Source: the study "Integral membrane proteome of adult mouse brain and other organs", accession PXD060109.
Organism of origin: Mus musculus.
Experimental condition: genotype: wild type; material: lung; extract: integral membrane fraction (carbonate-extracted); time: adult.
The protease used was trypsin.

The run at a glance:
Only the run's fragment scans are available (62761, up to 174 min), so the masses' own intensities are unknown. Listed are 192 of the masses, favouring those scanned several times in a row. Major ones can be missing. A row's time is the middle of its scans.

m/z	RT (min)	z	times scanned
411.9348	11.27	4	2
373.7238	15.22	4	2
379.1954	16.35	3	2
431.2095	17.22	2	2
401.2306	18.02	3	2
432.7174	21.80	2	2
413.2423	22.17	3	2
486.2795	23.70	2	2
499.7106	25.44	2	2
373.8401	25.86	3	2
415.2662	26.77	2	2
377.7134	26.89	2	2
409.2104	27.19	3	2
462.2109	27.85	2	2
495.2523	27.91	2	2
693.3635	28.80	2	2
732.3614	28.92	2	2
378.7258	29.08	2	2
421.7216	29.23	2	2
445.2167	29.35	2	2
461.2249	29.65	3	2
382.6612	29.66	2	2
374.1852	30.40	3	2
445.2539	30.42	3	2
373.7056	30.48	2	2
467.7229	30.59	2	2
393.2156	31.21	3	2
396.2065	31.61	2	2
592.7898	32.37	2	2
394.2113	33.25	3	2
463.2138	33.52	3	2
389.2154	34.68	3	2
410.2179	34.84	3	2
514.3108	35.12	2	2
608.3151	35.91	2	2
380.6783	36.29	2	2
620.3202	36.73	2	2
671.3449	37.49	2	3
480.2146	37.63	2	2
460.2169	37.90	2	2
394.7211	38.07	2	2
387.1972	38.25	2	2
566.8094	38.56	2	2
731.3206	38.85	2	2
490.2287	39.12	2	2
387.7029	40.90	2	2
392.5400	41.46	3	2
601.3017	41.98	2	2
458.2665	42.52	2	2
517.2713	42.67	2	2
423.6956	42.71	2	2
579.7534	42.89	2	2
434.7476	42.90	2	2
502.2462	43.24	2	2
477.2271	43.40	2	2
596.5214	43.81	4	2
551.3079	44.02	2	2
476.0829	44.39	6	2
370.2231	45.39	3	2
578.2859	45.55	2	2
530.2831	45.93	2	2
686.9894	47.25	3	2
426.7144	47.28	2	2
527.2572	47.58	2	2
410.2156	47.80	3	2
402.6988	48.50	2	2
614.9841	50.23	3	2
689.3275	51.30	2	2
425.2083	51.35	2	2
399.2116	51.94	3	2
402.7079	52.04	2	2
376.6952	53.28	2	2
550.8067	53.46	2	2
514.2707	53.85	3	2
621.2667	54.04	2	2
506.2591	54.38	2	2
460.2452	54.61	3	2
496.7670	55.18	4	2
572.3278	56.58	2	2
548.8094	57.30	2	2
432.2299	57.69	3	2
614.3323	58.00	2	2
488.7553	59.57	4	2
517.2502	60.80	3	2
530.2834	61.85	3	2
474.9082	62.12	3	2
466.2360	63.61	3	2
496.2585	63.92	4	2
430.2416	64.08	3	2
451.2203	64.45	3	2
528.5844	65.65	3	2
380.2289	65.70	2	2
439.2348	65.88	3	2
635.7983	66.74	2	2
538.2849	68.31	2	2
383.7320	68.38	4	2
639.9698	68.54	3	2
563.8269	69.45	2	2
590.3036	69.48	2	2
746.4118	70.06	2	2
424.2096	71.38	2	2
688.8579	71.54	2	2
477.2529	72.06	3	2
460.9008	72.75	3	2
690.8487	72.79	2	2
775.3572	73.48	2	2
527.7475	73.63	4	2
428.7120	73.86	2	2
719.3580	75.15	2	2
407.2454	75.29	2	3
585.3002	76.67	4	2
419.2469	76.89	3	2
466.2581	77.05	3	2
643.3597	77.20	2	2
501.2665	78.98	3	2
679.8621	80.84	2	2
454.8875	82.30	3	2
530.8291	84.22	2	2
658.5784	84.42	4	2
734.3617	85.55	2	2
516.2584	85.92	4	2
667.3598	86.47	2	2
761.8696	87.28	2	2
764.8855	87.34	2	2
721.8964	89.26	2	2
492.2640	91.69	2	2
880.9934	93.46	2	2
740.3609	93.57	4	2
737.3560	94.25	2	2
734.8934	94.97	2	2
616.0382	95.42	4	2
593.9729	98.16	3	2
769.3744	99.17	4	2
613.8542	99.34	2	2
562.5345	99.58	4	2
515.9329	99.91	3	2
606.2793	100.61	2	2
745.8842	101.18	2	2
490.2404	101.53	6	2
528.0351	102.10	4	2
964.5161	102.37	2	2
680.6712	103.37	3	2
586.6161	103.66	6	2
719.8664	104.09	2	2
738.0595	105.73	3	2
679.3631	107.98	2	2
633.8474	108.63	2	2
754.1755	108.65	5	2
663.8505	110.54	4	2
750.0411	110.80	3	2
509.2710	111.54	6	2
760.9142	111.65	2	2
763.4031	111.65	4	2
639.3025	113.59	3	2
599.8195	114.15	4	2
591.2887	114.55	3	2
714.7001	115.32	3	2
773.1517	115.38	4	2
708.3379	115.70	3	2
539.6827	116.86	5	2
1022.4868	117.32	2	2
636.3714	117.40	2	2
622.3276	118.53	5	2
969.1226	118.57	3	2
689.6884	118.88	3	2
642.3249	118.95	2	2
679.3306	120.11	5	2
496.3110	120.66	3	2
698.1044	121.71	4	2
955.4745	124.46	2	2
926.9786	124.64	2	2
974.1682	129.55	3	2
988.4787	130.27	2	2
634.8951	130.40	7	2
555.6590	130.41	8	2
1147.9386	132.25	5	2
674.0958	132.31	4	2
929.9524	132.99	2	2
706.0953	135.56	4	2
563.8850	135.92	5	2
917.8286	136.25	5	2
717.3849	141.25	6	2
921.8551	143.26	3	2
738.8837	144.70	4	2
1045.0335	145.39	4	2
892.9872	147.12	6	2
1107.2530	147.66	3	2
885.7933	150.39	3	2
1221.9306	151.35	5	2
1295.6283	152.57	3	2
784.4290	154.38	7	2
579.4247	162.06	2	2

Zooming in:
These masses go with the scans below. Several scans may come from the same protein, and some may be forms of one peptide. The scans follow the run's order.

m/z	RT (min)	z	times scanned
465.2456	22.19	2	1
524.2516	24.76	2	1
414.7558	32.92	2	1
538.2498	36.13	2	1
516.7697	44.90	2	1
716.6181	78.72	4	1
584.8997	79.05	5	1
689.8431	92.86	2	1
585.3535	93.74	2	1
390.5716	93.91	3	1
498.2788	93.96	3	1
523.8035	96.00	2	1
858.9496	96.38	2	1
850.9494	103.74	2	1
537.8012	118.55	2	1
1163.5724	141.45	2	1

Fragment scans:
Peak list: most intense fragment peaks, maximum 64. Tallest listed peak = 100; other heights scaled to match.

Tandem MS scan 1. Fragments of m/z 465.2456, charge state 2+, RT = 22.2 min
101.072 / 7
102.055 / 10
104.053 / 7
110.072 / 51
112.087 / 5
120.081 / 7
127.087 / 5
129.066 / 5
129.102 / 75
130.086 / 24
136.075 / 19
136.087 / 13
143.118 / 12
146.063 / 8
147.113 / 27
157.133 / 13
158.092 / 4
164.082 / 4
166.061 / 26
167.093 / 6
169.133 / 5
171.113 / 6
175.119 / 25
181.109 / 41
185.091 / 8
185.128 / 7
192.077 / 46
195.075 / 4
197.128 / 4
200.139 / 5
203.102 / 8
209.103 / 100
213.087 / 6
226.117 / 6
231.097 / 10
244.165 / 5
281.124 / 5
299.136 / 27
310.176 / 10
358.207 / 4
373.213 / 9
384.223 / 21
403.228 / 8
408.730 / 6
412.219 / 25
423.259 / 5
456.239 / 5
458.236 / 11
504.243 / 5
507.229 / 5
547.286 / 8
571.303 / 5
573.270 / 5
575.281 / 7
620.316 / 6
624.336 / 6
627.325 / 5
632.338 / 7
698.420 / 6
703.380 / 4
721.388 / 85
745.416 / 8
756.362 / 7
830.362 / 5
Top hit: AHPSNIYK 0.99
What each peak is: 110.07 (immonium H), 129.10 (y1-H2O), 130.09 (y1-NH3), 136.08 (immonium Y), 147.11 (y1), 181.11 (a2), 185.09 (PS internal), 209.10 (b2), 281.12 (PSN-H2O internal), 299.14 (PSN internal), 310.18 (y2), 412.22 (PSNI internal), 423.26 (y3), 456.24 (precursor-H2O 2+), 507.23 (b5), 575.28 (PSNIY internal), 620.32 (b6), 624.34 (y5), 703.38 (y6-H2O), 721.39 (y6)

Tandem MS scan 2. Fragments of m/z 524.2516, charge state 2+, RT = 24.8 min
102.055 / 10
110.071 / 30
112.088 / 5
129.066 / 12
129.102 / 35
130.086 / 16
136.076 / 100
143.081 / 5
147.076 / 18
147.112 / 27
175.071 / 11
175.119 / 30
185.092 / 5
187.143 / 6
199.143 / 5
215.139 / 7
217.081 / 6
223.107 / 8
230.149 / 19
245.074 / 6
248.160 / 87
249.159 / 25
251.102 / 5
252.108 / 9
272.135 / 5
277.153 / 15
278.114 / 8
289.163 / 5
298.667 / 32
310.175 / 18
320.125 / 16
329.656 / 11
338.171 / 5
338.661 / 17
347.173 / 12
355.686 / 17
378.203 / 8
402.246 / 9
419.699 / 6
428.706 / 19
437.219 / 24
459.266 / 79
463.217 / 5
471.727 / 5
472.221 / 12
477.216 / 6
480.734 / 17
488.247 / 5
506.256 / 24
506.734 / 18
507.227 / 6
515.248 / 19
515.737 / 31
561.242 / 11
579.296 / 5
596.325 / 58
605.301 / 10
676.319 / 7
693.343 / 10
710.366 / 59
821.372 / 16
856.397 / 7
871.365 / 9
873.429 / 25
Top hit: SSYNHGLNR 0.99
What each peak is: 110.07 (immonium H), 112.09 (immonium R-NH3), 136.08 (immonium Y), 147.08 (a2), 175.07 (b2), 175.12 (y1), 223.11 (SY-CO internal), 251.10 (SY internal), 252.11 (NH internal), 272.14 (y2-NH3), 278.11 (YN internal), 289.16 (y2), 298.67 (y5 2+), 320.13 (b3-H2O), 347.17 (y6-NH3 2+), 355.69 (y6 2+), 402.25 (y3), 428.71 (y7-NH3 2+), 437.22 (y7 2+), 459.27 (y4), 471.73 (y8-H2O 2+), 472.22 (y8-NH3 2+), 480.73 (y8 2+), 515.25 (precursor-H2O 2+), 515.74 (precursor-NH3 2+), 579.30 (y5-NH3), 596.33 (y5), 693.34 (y6-NH3), 710.37 (y6), 856.40 (y7-NH3), 873.43 (y7)

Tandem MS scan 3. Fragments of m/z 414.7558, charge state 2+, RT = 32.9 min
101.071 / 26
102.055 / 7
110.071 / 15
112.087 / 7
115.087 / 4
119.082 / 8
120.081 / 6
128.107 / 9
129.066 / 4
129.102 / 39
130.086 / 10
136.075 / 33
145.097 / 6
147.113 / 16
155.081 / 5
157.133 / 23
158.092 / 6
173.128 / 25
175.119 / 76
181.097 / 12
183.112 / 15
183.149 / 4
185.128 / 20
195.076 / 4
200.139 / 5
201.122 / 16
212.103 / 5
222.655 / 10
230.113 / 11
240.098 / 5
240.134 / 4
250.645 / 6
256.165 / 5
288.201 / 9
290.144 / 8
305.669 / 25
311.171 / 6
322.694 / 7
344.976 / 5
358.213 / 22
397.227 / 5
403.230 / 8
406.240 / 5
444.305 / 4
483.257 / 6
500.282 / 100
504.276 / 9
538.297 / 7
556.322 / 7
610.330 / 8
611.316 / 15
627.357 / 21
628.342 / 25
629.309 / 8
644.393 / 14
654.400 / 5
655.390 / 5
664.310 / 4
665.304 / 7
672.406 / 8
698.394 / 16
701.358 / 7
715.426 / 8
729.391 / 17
Top hit: LAAELRR 0.60
What each peak is: 102.06 (immonium E), 112.09 (immonium R-NH3), 157.13 (a2), 158.09 (y1-NH3), 175.12 (y1), 185.13 (b2), 256.17 (b3), 322.69 (y5 2+), 358.21 (y6 2+), 406.24 (precursor-NH3 2+), 444.31 (y3), 556.32 (y4-NH3), 627.36 (y5-NH3), 644.39 (y5), 654.40 (b6), 698.39 (y6-NH3), 715.43 (y6)

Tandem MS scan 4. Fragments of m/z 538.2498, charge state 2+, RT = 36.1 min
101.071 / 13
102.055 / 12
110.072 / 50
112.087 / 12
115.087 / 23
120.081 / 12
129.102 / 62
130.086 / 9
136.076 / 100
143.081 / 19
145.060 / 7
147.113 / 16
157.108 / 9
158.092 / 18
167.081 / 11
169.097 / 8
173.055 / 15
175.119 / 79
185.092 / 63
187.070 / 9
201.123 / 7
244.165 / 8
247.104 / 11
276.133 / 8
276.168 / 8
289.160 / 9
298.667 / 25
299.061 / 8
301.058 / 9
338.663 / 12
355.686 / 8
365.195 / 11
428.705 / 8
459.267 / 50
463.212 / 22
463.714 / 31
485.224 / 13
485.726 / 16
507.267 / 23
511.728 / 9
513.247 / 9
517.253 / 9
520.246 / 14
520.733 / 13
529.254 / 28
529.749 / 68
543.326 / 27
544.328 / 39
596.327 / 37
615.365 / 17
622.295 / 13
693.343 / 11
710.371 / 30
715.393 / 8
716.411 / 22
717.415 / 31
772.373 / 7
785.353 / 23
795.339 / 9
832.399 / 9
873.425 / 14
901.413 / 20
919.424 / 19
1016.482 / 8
Compared with scan 2, the neutral mass is about 28.00 Da heavier. Recurring here: scan 2's y1, y2, y4, y5, y5 2+, y6, y6 2+ and y7.
Top hit: [Formyl]-SSYNHGLNR 0.85
What each peak is: 110.07 (immonium H), 112.09 (immonium R-NH3), 136.08 (immonium Y), 157.11 (y1-H2O), 158.09 (y1-NH3), 175.12 (y1), 289.16 (y2), 298.67 (y5 2+), 355.69 (y6 2+), 428.71 (y7-NH3 2+), 459.27 (y4), 596.33 (y5), 693.34 (y6-NH3), 710.37 (y6), 873.43 (y7)

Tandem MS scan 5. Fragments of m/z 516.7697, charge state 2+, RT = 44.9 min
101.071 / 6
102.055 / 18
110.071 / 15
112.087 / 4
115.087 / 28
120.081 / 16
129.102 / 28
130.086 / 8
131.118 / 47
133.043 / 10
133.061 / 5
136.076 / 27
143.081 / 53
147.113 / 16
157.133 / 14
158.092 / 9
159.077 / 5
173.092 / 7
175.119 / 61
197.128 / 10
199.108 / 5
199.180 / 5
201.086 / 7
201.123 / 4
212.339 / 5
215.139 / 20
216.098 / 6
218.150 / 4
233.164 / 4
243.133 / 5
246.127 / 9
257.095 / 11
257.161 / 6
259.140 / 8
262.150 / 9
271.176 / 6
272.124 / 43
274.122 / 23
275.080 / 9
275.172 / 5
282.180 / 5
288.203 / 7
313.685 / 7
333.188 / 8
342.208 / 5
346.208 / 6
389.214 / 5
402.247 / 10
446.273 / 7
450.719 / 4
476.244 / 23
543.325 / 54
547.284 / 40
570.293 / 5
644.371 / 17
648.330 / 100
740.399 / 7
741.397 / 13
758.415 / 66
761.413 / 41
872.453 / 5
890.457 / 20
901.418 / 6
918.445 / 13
Top hit: AAEITASVDR 0.99
What each peak is: 102.06 (immonium E), 112.09 (immonium R-NH3), 115.09 (a2), 143.08 (b2), 158.09 (y1-NH3), 159.08 (AS internal), 173.09 (TA internal), 175.12 (y1), 197.13 (IT-H2O internal), 201.09 (AE internal), 215.14 (IT internal), 243.13 (EI internal), 272.12 (b3), 389.21 (y3), 476.24 (y4), 547.28 (y5), 648.33 (y6), 761.41 (y7), 872.45 (y8-H2O), 890.46 (y8)

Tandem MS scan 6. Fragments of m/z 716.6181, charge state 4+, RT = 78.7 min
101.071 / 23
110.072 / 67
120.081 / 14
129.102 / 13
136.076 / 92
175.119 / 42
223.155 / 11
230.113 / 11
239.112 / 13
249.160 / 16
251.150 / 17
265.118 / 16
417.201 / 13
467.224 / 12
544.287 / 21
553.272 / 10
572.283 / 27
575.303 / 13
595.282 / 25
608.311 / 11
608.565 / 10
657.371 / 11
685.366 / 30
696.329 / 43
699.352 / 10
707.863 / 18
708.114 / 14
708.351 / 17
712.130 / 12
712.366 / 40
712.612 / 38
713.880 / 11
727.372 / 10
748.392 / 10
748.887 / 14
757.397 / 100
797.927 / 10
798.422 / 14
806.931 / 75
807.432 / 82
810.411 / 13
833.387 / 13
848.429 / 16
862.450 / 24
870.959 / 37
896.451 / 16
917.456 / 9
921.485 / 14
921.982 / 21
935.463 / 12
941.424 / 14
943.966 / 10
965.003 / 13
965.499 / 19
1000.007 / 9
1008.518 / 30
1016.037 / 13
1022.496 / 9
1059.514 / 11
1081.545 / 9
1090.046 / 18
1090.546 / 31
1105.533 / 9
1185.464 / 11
Top hit: LGYTHLYSSTQVSVRPLQHTQYER 0.99
What each peak is: 101.07 (immonium Q), 110.07 (immonium H), 136.08 (immonium Y), 175.12 (y1), 223.16 (HL-CO internal), 230.11 (TQ internal), 239.11 (TH internal), 251.15 (HL internal), 265.12 (YT internal), 417.20 (y6 2+), 467.22 (y3), 544.29 (a5), 553.27 (b10-H2O 2+), 572.28 (b5), 595.28 (y4), 657.37 (a6), 685.37 (b6), 696.33 (y5), 712.37 (precursor-NH3 4+), 712.61 (precursor-NH3 4+ isotope), 713.88 (y11 2+), 748.39 (y12-H2O 2+), 748.89 (y12-NH3 2+), 757.40 (y12 2+), 797.93 (y13-H2O 2+), 798.42 (y13-NH3 2+), 806.93 (y13 2+), 807.43 (y13 2+ isotope), 810.41 (y20 3+), 833.39 (y6), 848.43 (b7), 862.45 (y14-NH3 2+), 870.96 (y14 2+), 917.46 (y23 3+), 921.49 (y15 2+), 921.98 (y15 2+ isotope), 935.46 (b8), 965.00 (y16 2+), 965.50 (y16 2+ isotope), 1000.01 (y17-NH3 2+), 1008.52 (y17 2+), 1016.04 (b18 2+), 1022.50 (b9), 1090.05 (y18 2+), 1090.55 (y18 2+ isotope), 1105.53 (b10-H2O)

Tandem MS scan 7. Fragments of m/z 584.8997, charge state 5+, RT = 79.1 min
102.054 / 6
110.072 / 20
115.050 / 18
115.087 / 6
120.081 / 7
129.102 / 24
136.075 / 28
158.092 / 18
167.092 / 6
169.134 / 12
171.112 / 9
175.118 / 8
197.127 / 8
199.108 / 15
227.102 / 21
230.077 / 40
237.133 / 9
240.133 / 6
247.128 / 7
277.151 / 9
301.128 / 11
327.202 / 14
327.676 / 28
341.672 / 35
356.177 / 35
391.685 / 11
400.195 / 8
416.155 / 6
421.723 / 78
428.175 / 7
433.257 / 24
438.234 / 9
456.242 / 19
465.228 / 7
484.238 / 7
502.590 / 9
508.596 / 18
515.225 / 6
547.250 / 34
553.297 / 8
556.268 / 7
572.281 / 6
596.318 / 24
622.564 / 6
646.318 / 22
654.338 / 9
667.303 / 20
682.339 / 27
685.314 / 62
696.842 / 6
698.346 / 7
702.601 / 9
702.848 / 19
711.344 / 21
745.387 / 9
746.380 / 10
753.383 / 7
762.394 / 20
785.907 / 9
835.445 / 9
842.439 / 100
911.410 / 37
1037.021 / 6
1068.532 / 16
Top hit: LGYTHLYSSTQVSVRPLQH[Carbamidomethyl]TQYER 0.30
What each peak is: 102.05 (immonium E), 110.07 (immonium H), 136.08 (immonium Y), 158.09 (y1-NH3), 171.11 (b2), 175.12 (y1), 572.28 (b5), 785.91 (y12 2+), 835.45 (y13 2+), 1037.02 (y17 2+)

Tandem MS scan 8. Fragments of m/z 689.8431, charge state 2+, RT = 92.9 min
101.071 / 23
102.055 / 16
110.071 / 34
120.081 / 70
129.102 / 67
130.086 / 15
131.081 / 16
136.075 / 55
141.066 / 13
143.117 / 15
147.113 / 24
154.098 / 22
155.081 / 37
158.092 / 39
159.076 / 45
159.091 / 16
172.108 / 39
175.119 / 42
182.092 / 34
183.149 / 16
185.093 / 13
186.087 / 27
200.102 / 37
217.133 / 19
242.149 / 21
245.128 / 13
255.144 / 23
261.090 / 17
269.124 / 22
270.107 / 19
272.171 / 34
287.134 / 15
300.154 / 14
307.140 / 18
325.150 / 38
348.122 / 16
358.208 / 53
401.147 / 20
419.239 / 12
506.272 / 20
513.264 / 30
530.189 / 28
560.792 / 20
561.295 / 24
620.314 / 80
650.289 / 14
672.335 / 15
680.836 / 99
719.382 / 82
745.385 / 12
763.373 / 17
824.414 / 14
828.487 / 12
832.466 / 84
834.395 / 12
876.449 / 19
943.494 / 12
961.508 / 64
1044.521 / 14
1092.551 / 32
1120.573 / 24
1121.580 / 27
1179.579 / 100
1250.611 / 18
Top hit: QASMELVNSFPR 0.99
What each peak is: 101.07 (a1), 102.06 (immonium E), 120.08 (immonium F), 131.08 (AS-CO internal), 141.07 (AS-H2O internal), 158.09 (y1-NH3), 159.08 (AS internal), 172.11 (a2), 175.12 (y1), 182.09 (b2-H2O), 200.10 (b2), 217.13 (FP-CO internal), 245.13 (FP internal), 255.14 (y2-NH3), 261.09 (ME internal), 269.12 (b3-H2O), 270.11 (b3-NH3), 272.17 (y2), 287.13 (b3), 348.12 (SME internal), 401.15 (b4-NH3), 419.24 (y3), 506.27 (y4), 530.19 (b5-NH3), 620.31 (y5), 680.84 (precursor-H2O 2+), 719.38 (y6), 832.47 (y7), 943.49 (y8-H2O), 961.51 (y8), 1092.55 (y9), 1179.58 (y10), 1250.61 (y11)

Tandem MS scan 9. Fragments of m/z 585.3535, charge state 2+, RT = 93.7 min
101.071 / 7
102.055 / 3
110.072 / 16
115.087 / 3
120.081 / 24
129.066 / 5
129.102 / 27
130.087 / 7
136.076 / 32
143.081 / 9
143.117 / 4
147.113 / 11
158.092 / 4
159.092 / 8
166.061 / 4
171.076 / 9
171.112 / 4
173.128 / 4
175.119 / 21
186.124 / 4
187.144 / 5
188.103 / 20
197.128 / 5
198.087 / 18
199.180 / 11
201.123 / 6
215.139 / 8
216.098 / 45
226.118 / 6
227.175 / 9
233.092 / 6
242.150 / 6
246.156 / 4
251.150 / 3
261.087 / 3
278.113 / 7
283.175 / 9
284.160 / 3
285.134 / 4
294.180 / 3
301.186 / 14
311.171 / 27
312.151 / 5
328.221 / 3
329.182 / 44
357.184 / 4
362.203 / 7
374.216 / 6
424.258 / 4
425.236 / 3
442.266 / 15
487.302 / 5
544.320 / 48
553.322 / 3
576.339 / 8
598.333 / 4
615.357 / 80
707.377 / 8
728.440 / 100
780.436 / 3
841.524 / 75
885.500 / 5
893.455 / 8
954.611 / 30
Top hit: NTLLIAGLQAR 0.99
What each peak is: 101.07 (immonium Q), 129.07 (AG internal), 143.12 (GL-CO internal), 158.09 (y1-NH3), 171.11 (GL internal), 175.12 (y1), 187.14 (TL-CO internal), 188.10 (a2), 197.13 (TL-H2O internal), 198.09 (b2-H2O), 199.18 (LL-CO internal), 215.14 (TL internal), 216.10 (b2), 227.18 (LL internal), 242.15 (LQ internal), 246.16 (y2), 301.19 (a3), 311.17 (b3-H2O), 328.22 (TLL internal), 329.18 (b3), 357.18 (y3-NH3), 374.22 (y3), 424.26 (b4-H2O), 425.24 (b4-NH3), 442.27 (b4), 487.30 (y4), 544.32 (y5), 598.33 (y6-NH3), 615.36 (y6), 728.44 (y7), 841.52 (y8), 954.61 (y9)

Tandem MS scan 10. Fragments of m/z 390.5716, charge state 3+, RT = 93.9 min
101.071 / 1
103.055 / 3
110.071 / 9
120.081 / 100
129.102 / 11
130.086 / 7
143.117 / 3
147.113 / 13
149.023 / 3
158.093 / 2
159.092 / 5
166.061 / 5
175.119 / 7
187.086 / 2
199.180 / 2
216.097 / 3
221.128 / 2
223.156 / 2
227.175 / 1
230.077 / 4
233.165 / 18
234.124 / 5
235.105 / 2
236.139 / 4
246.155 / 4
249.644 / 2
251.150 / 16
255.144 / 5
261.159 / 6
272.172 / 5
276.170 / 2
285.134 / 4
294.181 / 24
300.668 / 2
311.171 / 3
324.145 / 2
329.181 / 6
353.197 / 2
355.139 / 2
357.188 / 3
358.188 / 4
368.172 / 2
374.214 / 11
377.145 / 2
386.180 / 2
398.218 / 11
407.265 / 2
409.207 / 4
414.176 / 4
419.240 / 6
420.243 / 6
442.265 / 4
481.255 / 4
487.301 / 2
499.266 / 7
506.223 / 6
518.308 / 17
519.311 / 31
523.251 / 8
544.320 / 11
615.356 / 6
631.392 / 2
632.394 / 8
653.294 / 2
Same neutral mass as scan 9, in a different charge state and at about the same time. The peaks in common include scan 9's b3, b4, y1, y2, y3, y4, y5 and y6.
Top hit: NTLLIAGLQAR 0.90
What each peak is: 101.07 (immonium Q), 158.09 (y1-NH3), 175.12 (y1), 216.10 (b2), 246.16 (y2), 311.17 (b3-H2O), 329.18 (b3), 357.19 (y3-NH3), 374.21 (y3), 442.27 (b4), 487.30 (y4), 544.32 (y5), 615.36 (y6)
Likely interfering peptide: IHFTFNDFK/3 at m/z 390.20, with 147.11 (y1), 251.15 (b2), 294.18 (y2), 398.22 (b3), 409.21 (y3), 499.27 (b4), 523.25 (y4)

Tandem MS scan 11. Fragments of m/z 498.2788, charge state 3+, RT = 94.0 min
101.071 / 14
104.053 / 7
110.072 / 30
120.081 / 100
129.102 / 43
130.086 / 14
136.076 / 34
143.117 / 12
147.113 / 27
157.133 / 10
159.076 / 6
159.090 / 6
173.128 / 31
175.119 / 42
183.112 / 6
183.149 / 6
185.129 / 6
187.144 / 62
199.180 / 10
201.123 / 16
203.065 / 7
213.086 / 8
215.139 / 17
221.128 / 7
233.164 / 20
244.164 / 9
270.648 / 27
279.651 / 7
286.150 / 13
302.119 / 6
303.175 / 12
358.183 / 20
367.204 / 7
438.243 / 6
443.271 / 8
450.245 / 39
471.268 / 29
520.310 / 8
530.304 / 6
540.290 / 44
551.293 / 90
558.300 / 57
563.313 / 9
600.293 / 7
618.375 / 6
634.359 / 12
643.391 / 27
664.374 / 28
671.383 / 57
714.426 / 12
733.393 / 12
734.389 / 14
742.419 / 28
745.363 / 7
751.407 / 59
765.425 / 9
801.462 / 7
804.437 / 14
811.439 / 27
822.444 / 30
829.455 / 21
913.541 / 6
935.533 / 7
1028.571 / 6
Top hit: RSNLSLASLTFQR 0.99
What each peak is: 101.07 (immonium Q), 120.08 (immonium F), 157.13 (LA-CO internal), 159.08 (AS internal), 173.13 (LS-CO internal), 175.12 (y1), 183.11 (LS-H2O internal), 185.13 (LA internal), 187.14 (LT-CO internal), 201.12 (LS internal), 215.14 (LT internal), 270.65 (b5-H2O 2+), 279.65 (b5 2+), 286.15 (y2-NH3), 303.18 (y2), 358.18 (b3), 367.20 (y6-H2O 2+), 443.27 (a4), 450.25 (y3), 471.27 (b4), 530.30 (a5), 540.29 (b5-H2O), 551.29 (y4), 558.30 (b5), 643.39 (a6), 664.37 (y5), 671.38 (b6), 714.43 (a7), 733.39 (y6-H2O), 734.39 (y6-NH3), 742.42 (b7), 751.41 (y6), 804.44 (y7-H2O), 811.44 (b8-H2O), 822.44 (y7), 829.46 (b8), 935.53 (y8)

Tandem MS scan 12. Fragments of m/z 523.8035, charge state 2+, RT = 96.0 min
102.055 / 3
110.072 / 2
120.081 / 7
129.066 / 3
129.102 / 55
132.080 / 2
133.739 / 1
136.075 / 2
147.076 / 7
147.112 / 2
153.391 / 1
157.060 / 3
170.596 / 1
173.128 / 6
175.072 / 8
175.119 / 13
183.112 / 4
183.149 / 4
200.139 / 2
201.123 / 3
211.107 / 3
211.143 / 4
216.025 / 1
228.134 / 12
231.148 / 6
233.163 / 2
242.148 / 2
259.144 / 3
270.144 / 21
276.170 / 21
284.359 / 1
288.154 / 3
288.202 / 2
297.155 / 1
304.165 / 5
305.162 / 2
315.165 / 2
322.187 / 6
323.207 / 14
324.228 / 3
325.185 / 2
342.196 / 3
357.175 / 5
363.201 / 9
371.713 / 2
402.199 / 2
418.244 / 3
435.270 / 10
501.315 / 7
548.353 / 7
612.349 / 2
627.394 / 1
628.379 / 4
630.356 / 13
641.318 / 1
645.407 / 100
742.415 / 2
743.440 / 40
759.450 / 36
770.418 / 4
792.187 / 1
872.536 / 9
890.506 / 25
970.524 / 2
Top hit: SSLNPILFR 0.99
What each peak is: 120.08 (immonium F), 147.08 (a2), 157.06 (b2-H2O), 173.13 (SL-CO internal), 175.07 (b2), 175.12 (y1), 183.11 (SL-H2O internal), 183.15 (PI-CO internal), 200.14 (LN-CO internal), 201.12 (SL internal), 211.14 (PI internal), 228.13 (LN internal), 270.14 (b3-H2O), 288.15 (b3), 297.16 (SLN-H2O internal), 305.16 (y2-NH3), 315.17 (SLN internal), 322.19 (y2), 323.21 (y5 2+), 324.23 (PIL internal), 325.19 (LNP internal), 371.71 (y6-NH3 2+), 402.20 (b4), 418.24 (y3-NH3), 435.27 (y3), 548.35 (y4), 628.38 (y5-NH3), 645.41 (y5), 759.45 (y6), 872.54 (y7)

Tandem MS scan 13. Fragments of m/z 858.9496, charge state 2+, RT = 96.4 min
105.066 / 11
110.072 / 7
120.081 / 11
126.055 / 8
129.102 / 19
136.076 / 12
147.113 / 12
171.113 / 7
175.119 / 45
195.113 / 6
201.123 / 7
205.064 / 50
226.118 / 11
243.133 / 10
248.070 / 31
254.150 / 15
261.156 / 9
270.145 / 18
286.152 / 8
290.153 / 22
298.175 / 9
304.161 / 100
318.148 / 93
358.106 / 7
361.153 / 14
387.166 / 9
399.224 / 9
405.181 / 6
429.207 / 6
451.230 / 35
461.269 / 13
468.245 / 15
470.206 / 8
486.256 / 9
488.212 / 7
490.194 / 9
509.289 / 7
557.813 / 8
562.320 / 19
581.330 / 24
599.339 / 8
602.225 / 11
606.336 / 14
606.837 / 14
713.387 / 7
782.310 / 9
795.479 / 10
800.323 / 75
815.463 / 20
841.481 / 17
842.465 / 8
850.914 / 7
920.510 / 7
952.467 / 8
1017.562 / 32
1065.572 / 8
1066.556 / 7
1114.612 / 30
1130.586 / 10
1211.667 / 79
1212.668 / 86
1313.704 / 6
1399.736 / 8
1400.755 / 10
Top hit: M[Oxidation]GLSTPPPPAYESIIK 0.99
What each peak is: 129.10 (y1-H2O), 136.08 (immonium Y), 147.11 (y1), 205.06 (b2), 254.15 (b3-CH4SO), 290.15 (a3), 318.15 (b3), 387.17 (b4-H2O), 399.22 (LSTP internal), 405.18 (b4), 488.21 (b5-H2O), 509.29 (y9 2+), 557.81 (y10 2+), 606.34 (y11 2+), 606.84 (y11 2+ isotope), 920.51 (y8), 1017.56 (y9), 1114.61 (y10), 1211.67 (y11), 1212.67 (y11 isotope), 1399.74 (y13)

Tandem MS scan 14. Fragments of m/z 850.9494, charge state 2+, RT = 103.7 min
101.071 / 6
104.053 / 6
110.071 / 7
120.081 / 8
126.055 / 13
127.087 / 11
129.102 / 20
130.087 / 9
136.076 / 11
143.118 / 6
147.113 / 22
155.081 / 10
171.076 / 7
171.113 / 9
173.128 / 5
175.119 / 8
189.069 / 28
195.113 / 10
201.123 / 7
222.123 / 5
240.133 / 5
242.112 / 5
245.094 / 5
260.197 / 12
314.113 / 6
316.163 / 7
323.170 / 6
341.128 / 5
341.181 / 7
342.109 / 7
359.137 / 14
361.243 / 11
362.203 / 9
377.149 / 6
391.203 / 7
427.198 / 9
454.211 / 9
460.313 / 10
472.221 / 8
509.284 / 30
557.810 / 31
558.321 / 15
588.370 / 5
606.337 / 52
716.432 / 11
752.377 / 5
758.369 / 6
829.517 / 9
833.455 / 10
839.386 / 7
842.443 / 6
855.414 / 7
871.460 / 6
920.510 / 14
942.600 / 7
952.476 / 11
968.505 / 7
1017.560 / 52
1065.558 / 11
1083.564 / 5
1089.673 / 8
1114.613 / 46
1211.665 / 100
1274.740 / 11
Relative to scan 13, this peptide measures about 16.00 Da lighter. Recurring here: scan 13's y1, y8, y9, y9 2+, y10, y10 2+, y11 and y11 2+. Moved by the same mass: that scan's b2 to 189.07.
Top hit: MGLSTPPPPAYESIIK 0.99
What each peak is: 104.05 (immonium M), 129.10 (y1-H2O), 130.09 (y1-NH3), 136.08 (immonium Y), 143.12 (GL-CO internal), 147.11 (y1), 171.11 (GL internal), 173.13 (LS-CO internal), 189.07 (b2), 195.11 (PP internal), 201.12 (LS internal), 260.20 (y2), 460.31 (y4), 472.22 (b5-H2O), 509.28 (y9 2+), 557.81 (y10 2+), 606.34 (y11 2+), 842.44 (precursor-NH3 2+), 920.51 (y8), 1017.56 (y9), 1114.61 (y10), 1211.67 (y11)
Likely interfering peptide: GPSGQGQFLIQQVTLK/2 at m/z 850.97, with 155.08 (b2), 242.11 (b3), 361.24 (y3), 588.37 (y5), 716.43 (y6), 829.52 (y7), 942.60 (y8), 1274.74 (y11)

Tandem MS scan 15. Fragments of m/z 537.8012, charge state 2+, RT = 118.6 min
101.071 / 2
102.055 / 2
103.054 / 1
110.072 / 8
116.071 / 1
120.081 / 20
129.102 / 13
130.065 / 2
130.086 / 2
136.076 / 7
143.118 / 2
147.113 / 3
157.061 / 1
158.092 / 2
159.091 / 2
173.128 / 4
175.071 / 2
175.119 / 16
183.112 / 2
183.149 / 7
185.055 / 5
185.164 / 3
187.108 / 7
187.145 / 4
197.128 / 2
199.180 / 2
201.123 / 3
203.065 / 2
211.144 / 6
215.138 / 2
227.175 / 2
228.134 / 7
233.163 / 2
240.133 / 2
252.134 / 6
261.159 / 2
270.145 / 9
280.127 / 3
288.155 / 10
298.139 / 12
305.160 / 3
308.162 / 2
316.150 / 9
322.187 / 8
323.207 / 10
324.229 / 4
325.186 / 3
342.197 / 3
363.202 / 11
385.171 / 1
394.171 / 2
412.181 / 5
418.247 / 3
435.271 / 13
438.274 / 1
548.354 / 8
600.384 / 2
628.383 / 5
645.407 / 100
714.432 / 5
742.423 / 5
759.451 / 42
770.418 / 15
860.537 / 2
Compared with scan 12, the neutral mass is about 28.00 Da heavier. The peaks in common include scan 12's y1, y2, y3, y4, y5, y5 2+ and y6. Shifted by that mass: scan 12's b2 to 203.07, b3 to 316.15.
Top hit: [Formyl]-SSLNPILFR 0.85
What each peak is: 120.08 (immonium F), 158.09 (y1-NH3), 173.13 (SL-CO internal), 175.07 (a2), 175.12 (y1), 183.11 (SL-H2O internal), 183.15 (PI-CO internal), 185.06 (b2-H2O), 199.18 (IL-CO internal), 201.12 (SL internal), 203.07 (b2), 211.14 (PI internal), 227.18 (IL internal), 228.13 (LN internal), 233.16 (LF-CO internal), 261.16 (LF internal), 288.16 (a3), 298.14 (b3-H2O), 305.16 (y2-NH3), 316.15 (b3), 322.19 (y2), 323.21 (y5 2+), 324.23 (PIL internal), 325.19 (LNP internal), 412.18 (b4-H2O), 418.25 (y3-NH3), 435.27 (y3), 438.27 (LNPI internal), 548.35 (y4), 628.38 (y5-NH3), 645.41 (y5), 742.42 (y6-NH3), 759.45 (y6)

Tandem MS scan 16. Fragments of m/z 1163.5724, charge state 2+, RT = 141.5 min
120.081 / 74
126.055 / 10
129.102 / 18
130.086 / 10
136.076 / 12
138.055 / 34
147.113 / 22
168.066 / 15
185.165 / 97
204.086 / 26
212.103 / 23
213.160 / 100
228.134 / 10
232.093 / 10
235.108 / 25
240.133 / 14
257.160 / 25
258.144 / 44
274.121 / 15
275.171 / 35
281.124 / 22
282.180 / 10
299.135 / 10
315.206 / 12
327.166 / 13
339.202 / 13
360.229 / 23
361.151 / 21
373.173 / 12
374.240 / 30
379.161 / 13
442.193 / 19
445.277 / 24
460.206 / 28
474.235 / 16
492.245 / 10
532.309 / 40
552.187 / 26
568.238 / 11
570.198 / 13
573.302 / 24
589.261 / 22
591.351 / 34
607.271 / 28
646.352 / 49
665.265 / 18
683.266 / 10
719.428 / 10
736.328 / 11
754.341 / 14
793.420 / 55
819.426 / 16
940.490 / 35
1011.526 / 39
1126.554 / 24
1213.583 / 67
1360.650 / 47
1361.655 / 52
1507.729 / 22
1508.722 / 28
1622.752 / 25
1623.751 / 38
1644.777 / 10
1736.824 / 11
Top hit: VIFSGSLDFFSDAFFNSAVQK 0.99
What each peak is: 120.08 (immonium F), 129.10 (y1-H2O), 130.09 (y1-NH3), 147.11 (y1), 185.17 (a2), 213.16 (b2), 228.13 (VQ internal), 232.09 (SGS internal), 235.11 (FS internal), 257.16 (y2-H2O), 258.14 (y2-NH3), 275.17 (y2), 360.23 (b3), 373.17 (GSLD internal), 374.24 (y3), 379.16 (FSGS internal), 445.28 (y4), 532.31 (y5), 573.30 (b6-H2O), 646.35 (y6), 793.42 (y7), 819.43 (b8), 940.49 (y8), 1011.53 (y9), 1126.55 (y10), 1213.58 (y11), 1360.65 (y12), 1361.66 (y12 isotope), 1507.73 (y13), 1508.72 (y13 isotope), 1622.75 (y14), 1623.75 (y14 isotope)

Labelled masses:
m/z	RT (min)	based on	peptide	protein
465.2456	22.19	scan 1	AHPSNIYK	Tspan11
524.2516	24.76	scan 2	SSYNHGLNR	Myct1
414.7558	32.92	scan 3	LAAELRR (uncertain)	-
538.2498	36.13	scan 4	[Formyl]-SSYNHGLNR	Myct1
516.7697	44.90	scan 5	AAEITASVDR	Tspan11
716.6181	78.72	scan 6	LGYTHLYSSTQVSVRPLQHTQYER	Ddost
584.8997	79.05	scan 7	LGYTHLYSSTQVSVRPLQH[Carbamidomethyl]TQYER (only a guess)	Ddost, if the peptide is right
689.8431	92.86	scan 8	QASMELVNSFPR	Myct1
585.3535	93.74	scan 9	NTLLIAGLQAR	Ddost
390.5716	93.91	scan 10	NTLLIAGLQAR	Ddost
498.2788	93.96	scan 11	RSNLSLASLTFQR	Myct1
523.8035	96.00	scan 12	SSLNPILFR	Ddost
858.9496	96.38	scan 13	M[Oxidation]GLSTPPPPAYESIIK	Myct1
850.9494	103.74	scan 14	MGLSTPPPPAYESIIK	Myct1
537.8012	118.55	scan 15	[Formyl]-SSLNPILFR	Ddost
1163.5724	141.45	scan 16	VIFSGSLDFFSDAFFNSAVQK	Ddost

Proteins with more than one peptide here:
- Scans 1 and 5: 2 peptides of Tetraspanin-11 (Tspan11, Q9D1D1). These scans cover residues 139-148 and 196-203 of its 253 residues.
- Scans 2, 4, 8, 11, 13 and 14: 4 peptides of Myc target protein 1 (Myct1, Q8R411). These scans cover residues 66-74, 86-110 and 168-183 of its 188 residues.
- Scans 6, 9, 10, 12, 15 and 16: 4 peptides of Dolichyl-diphosphooligosaccharide--protein glycosyltransferase 48 kDa subunit (Ddost, O54734). These scans cover residues 175-183, 225-235, 240-260 and 382-405 of its 441 residues. Scan 7 may belong here too.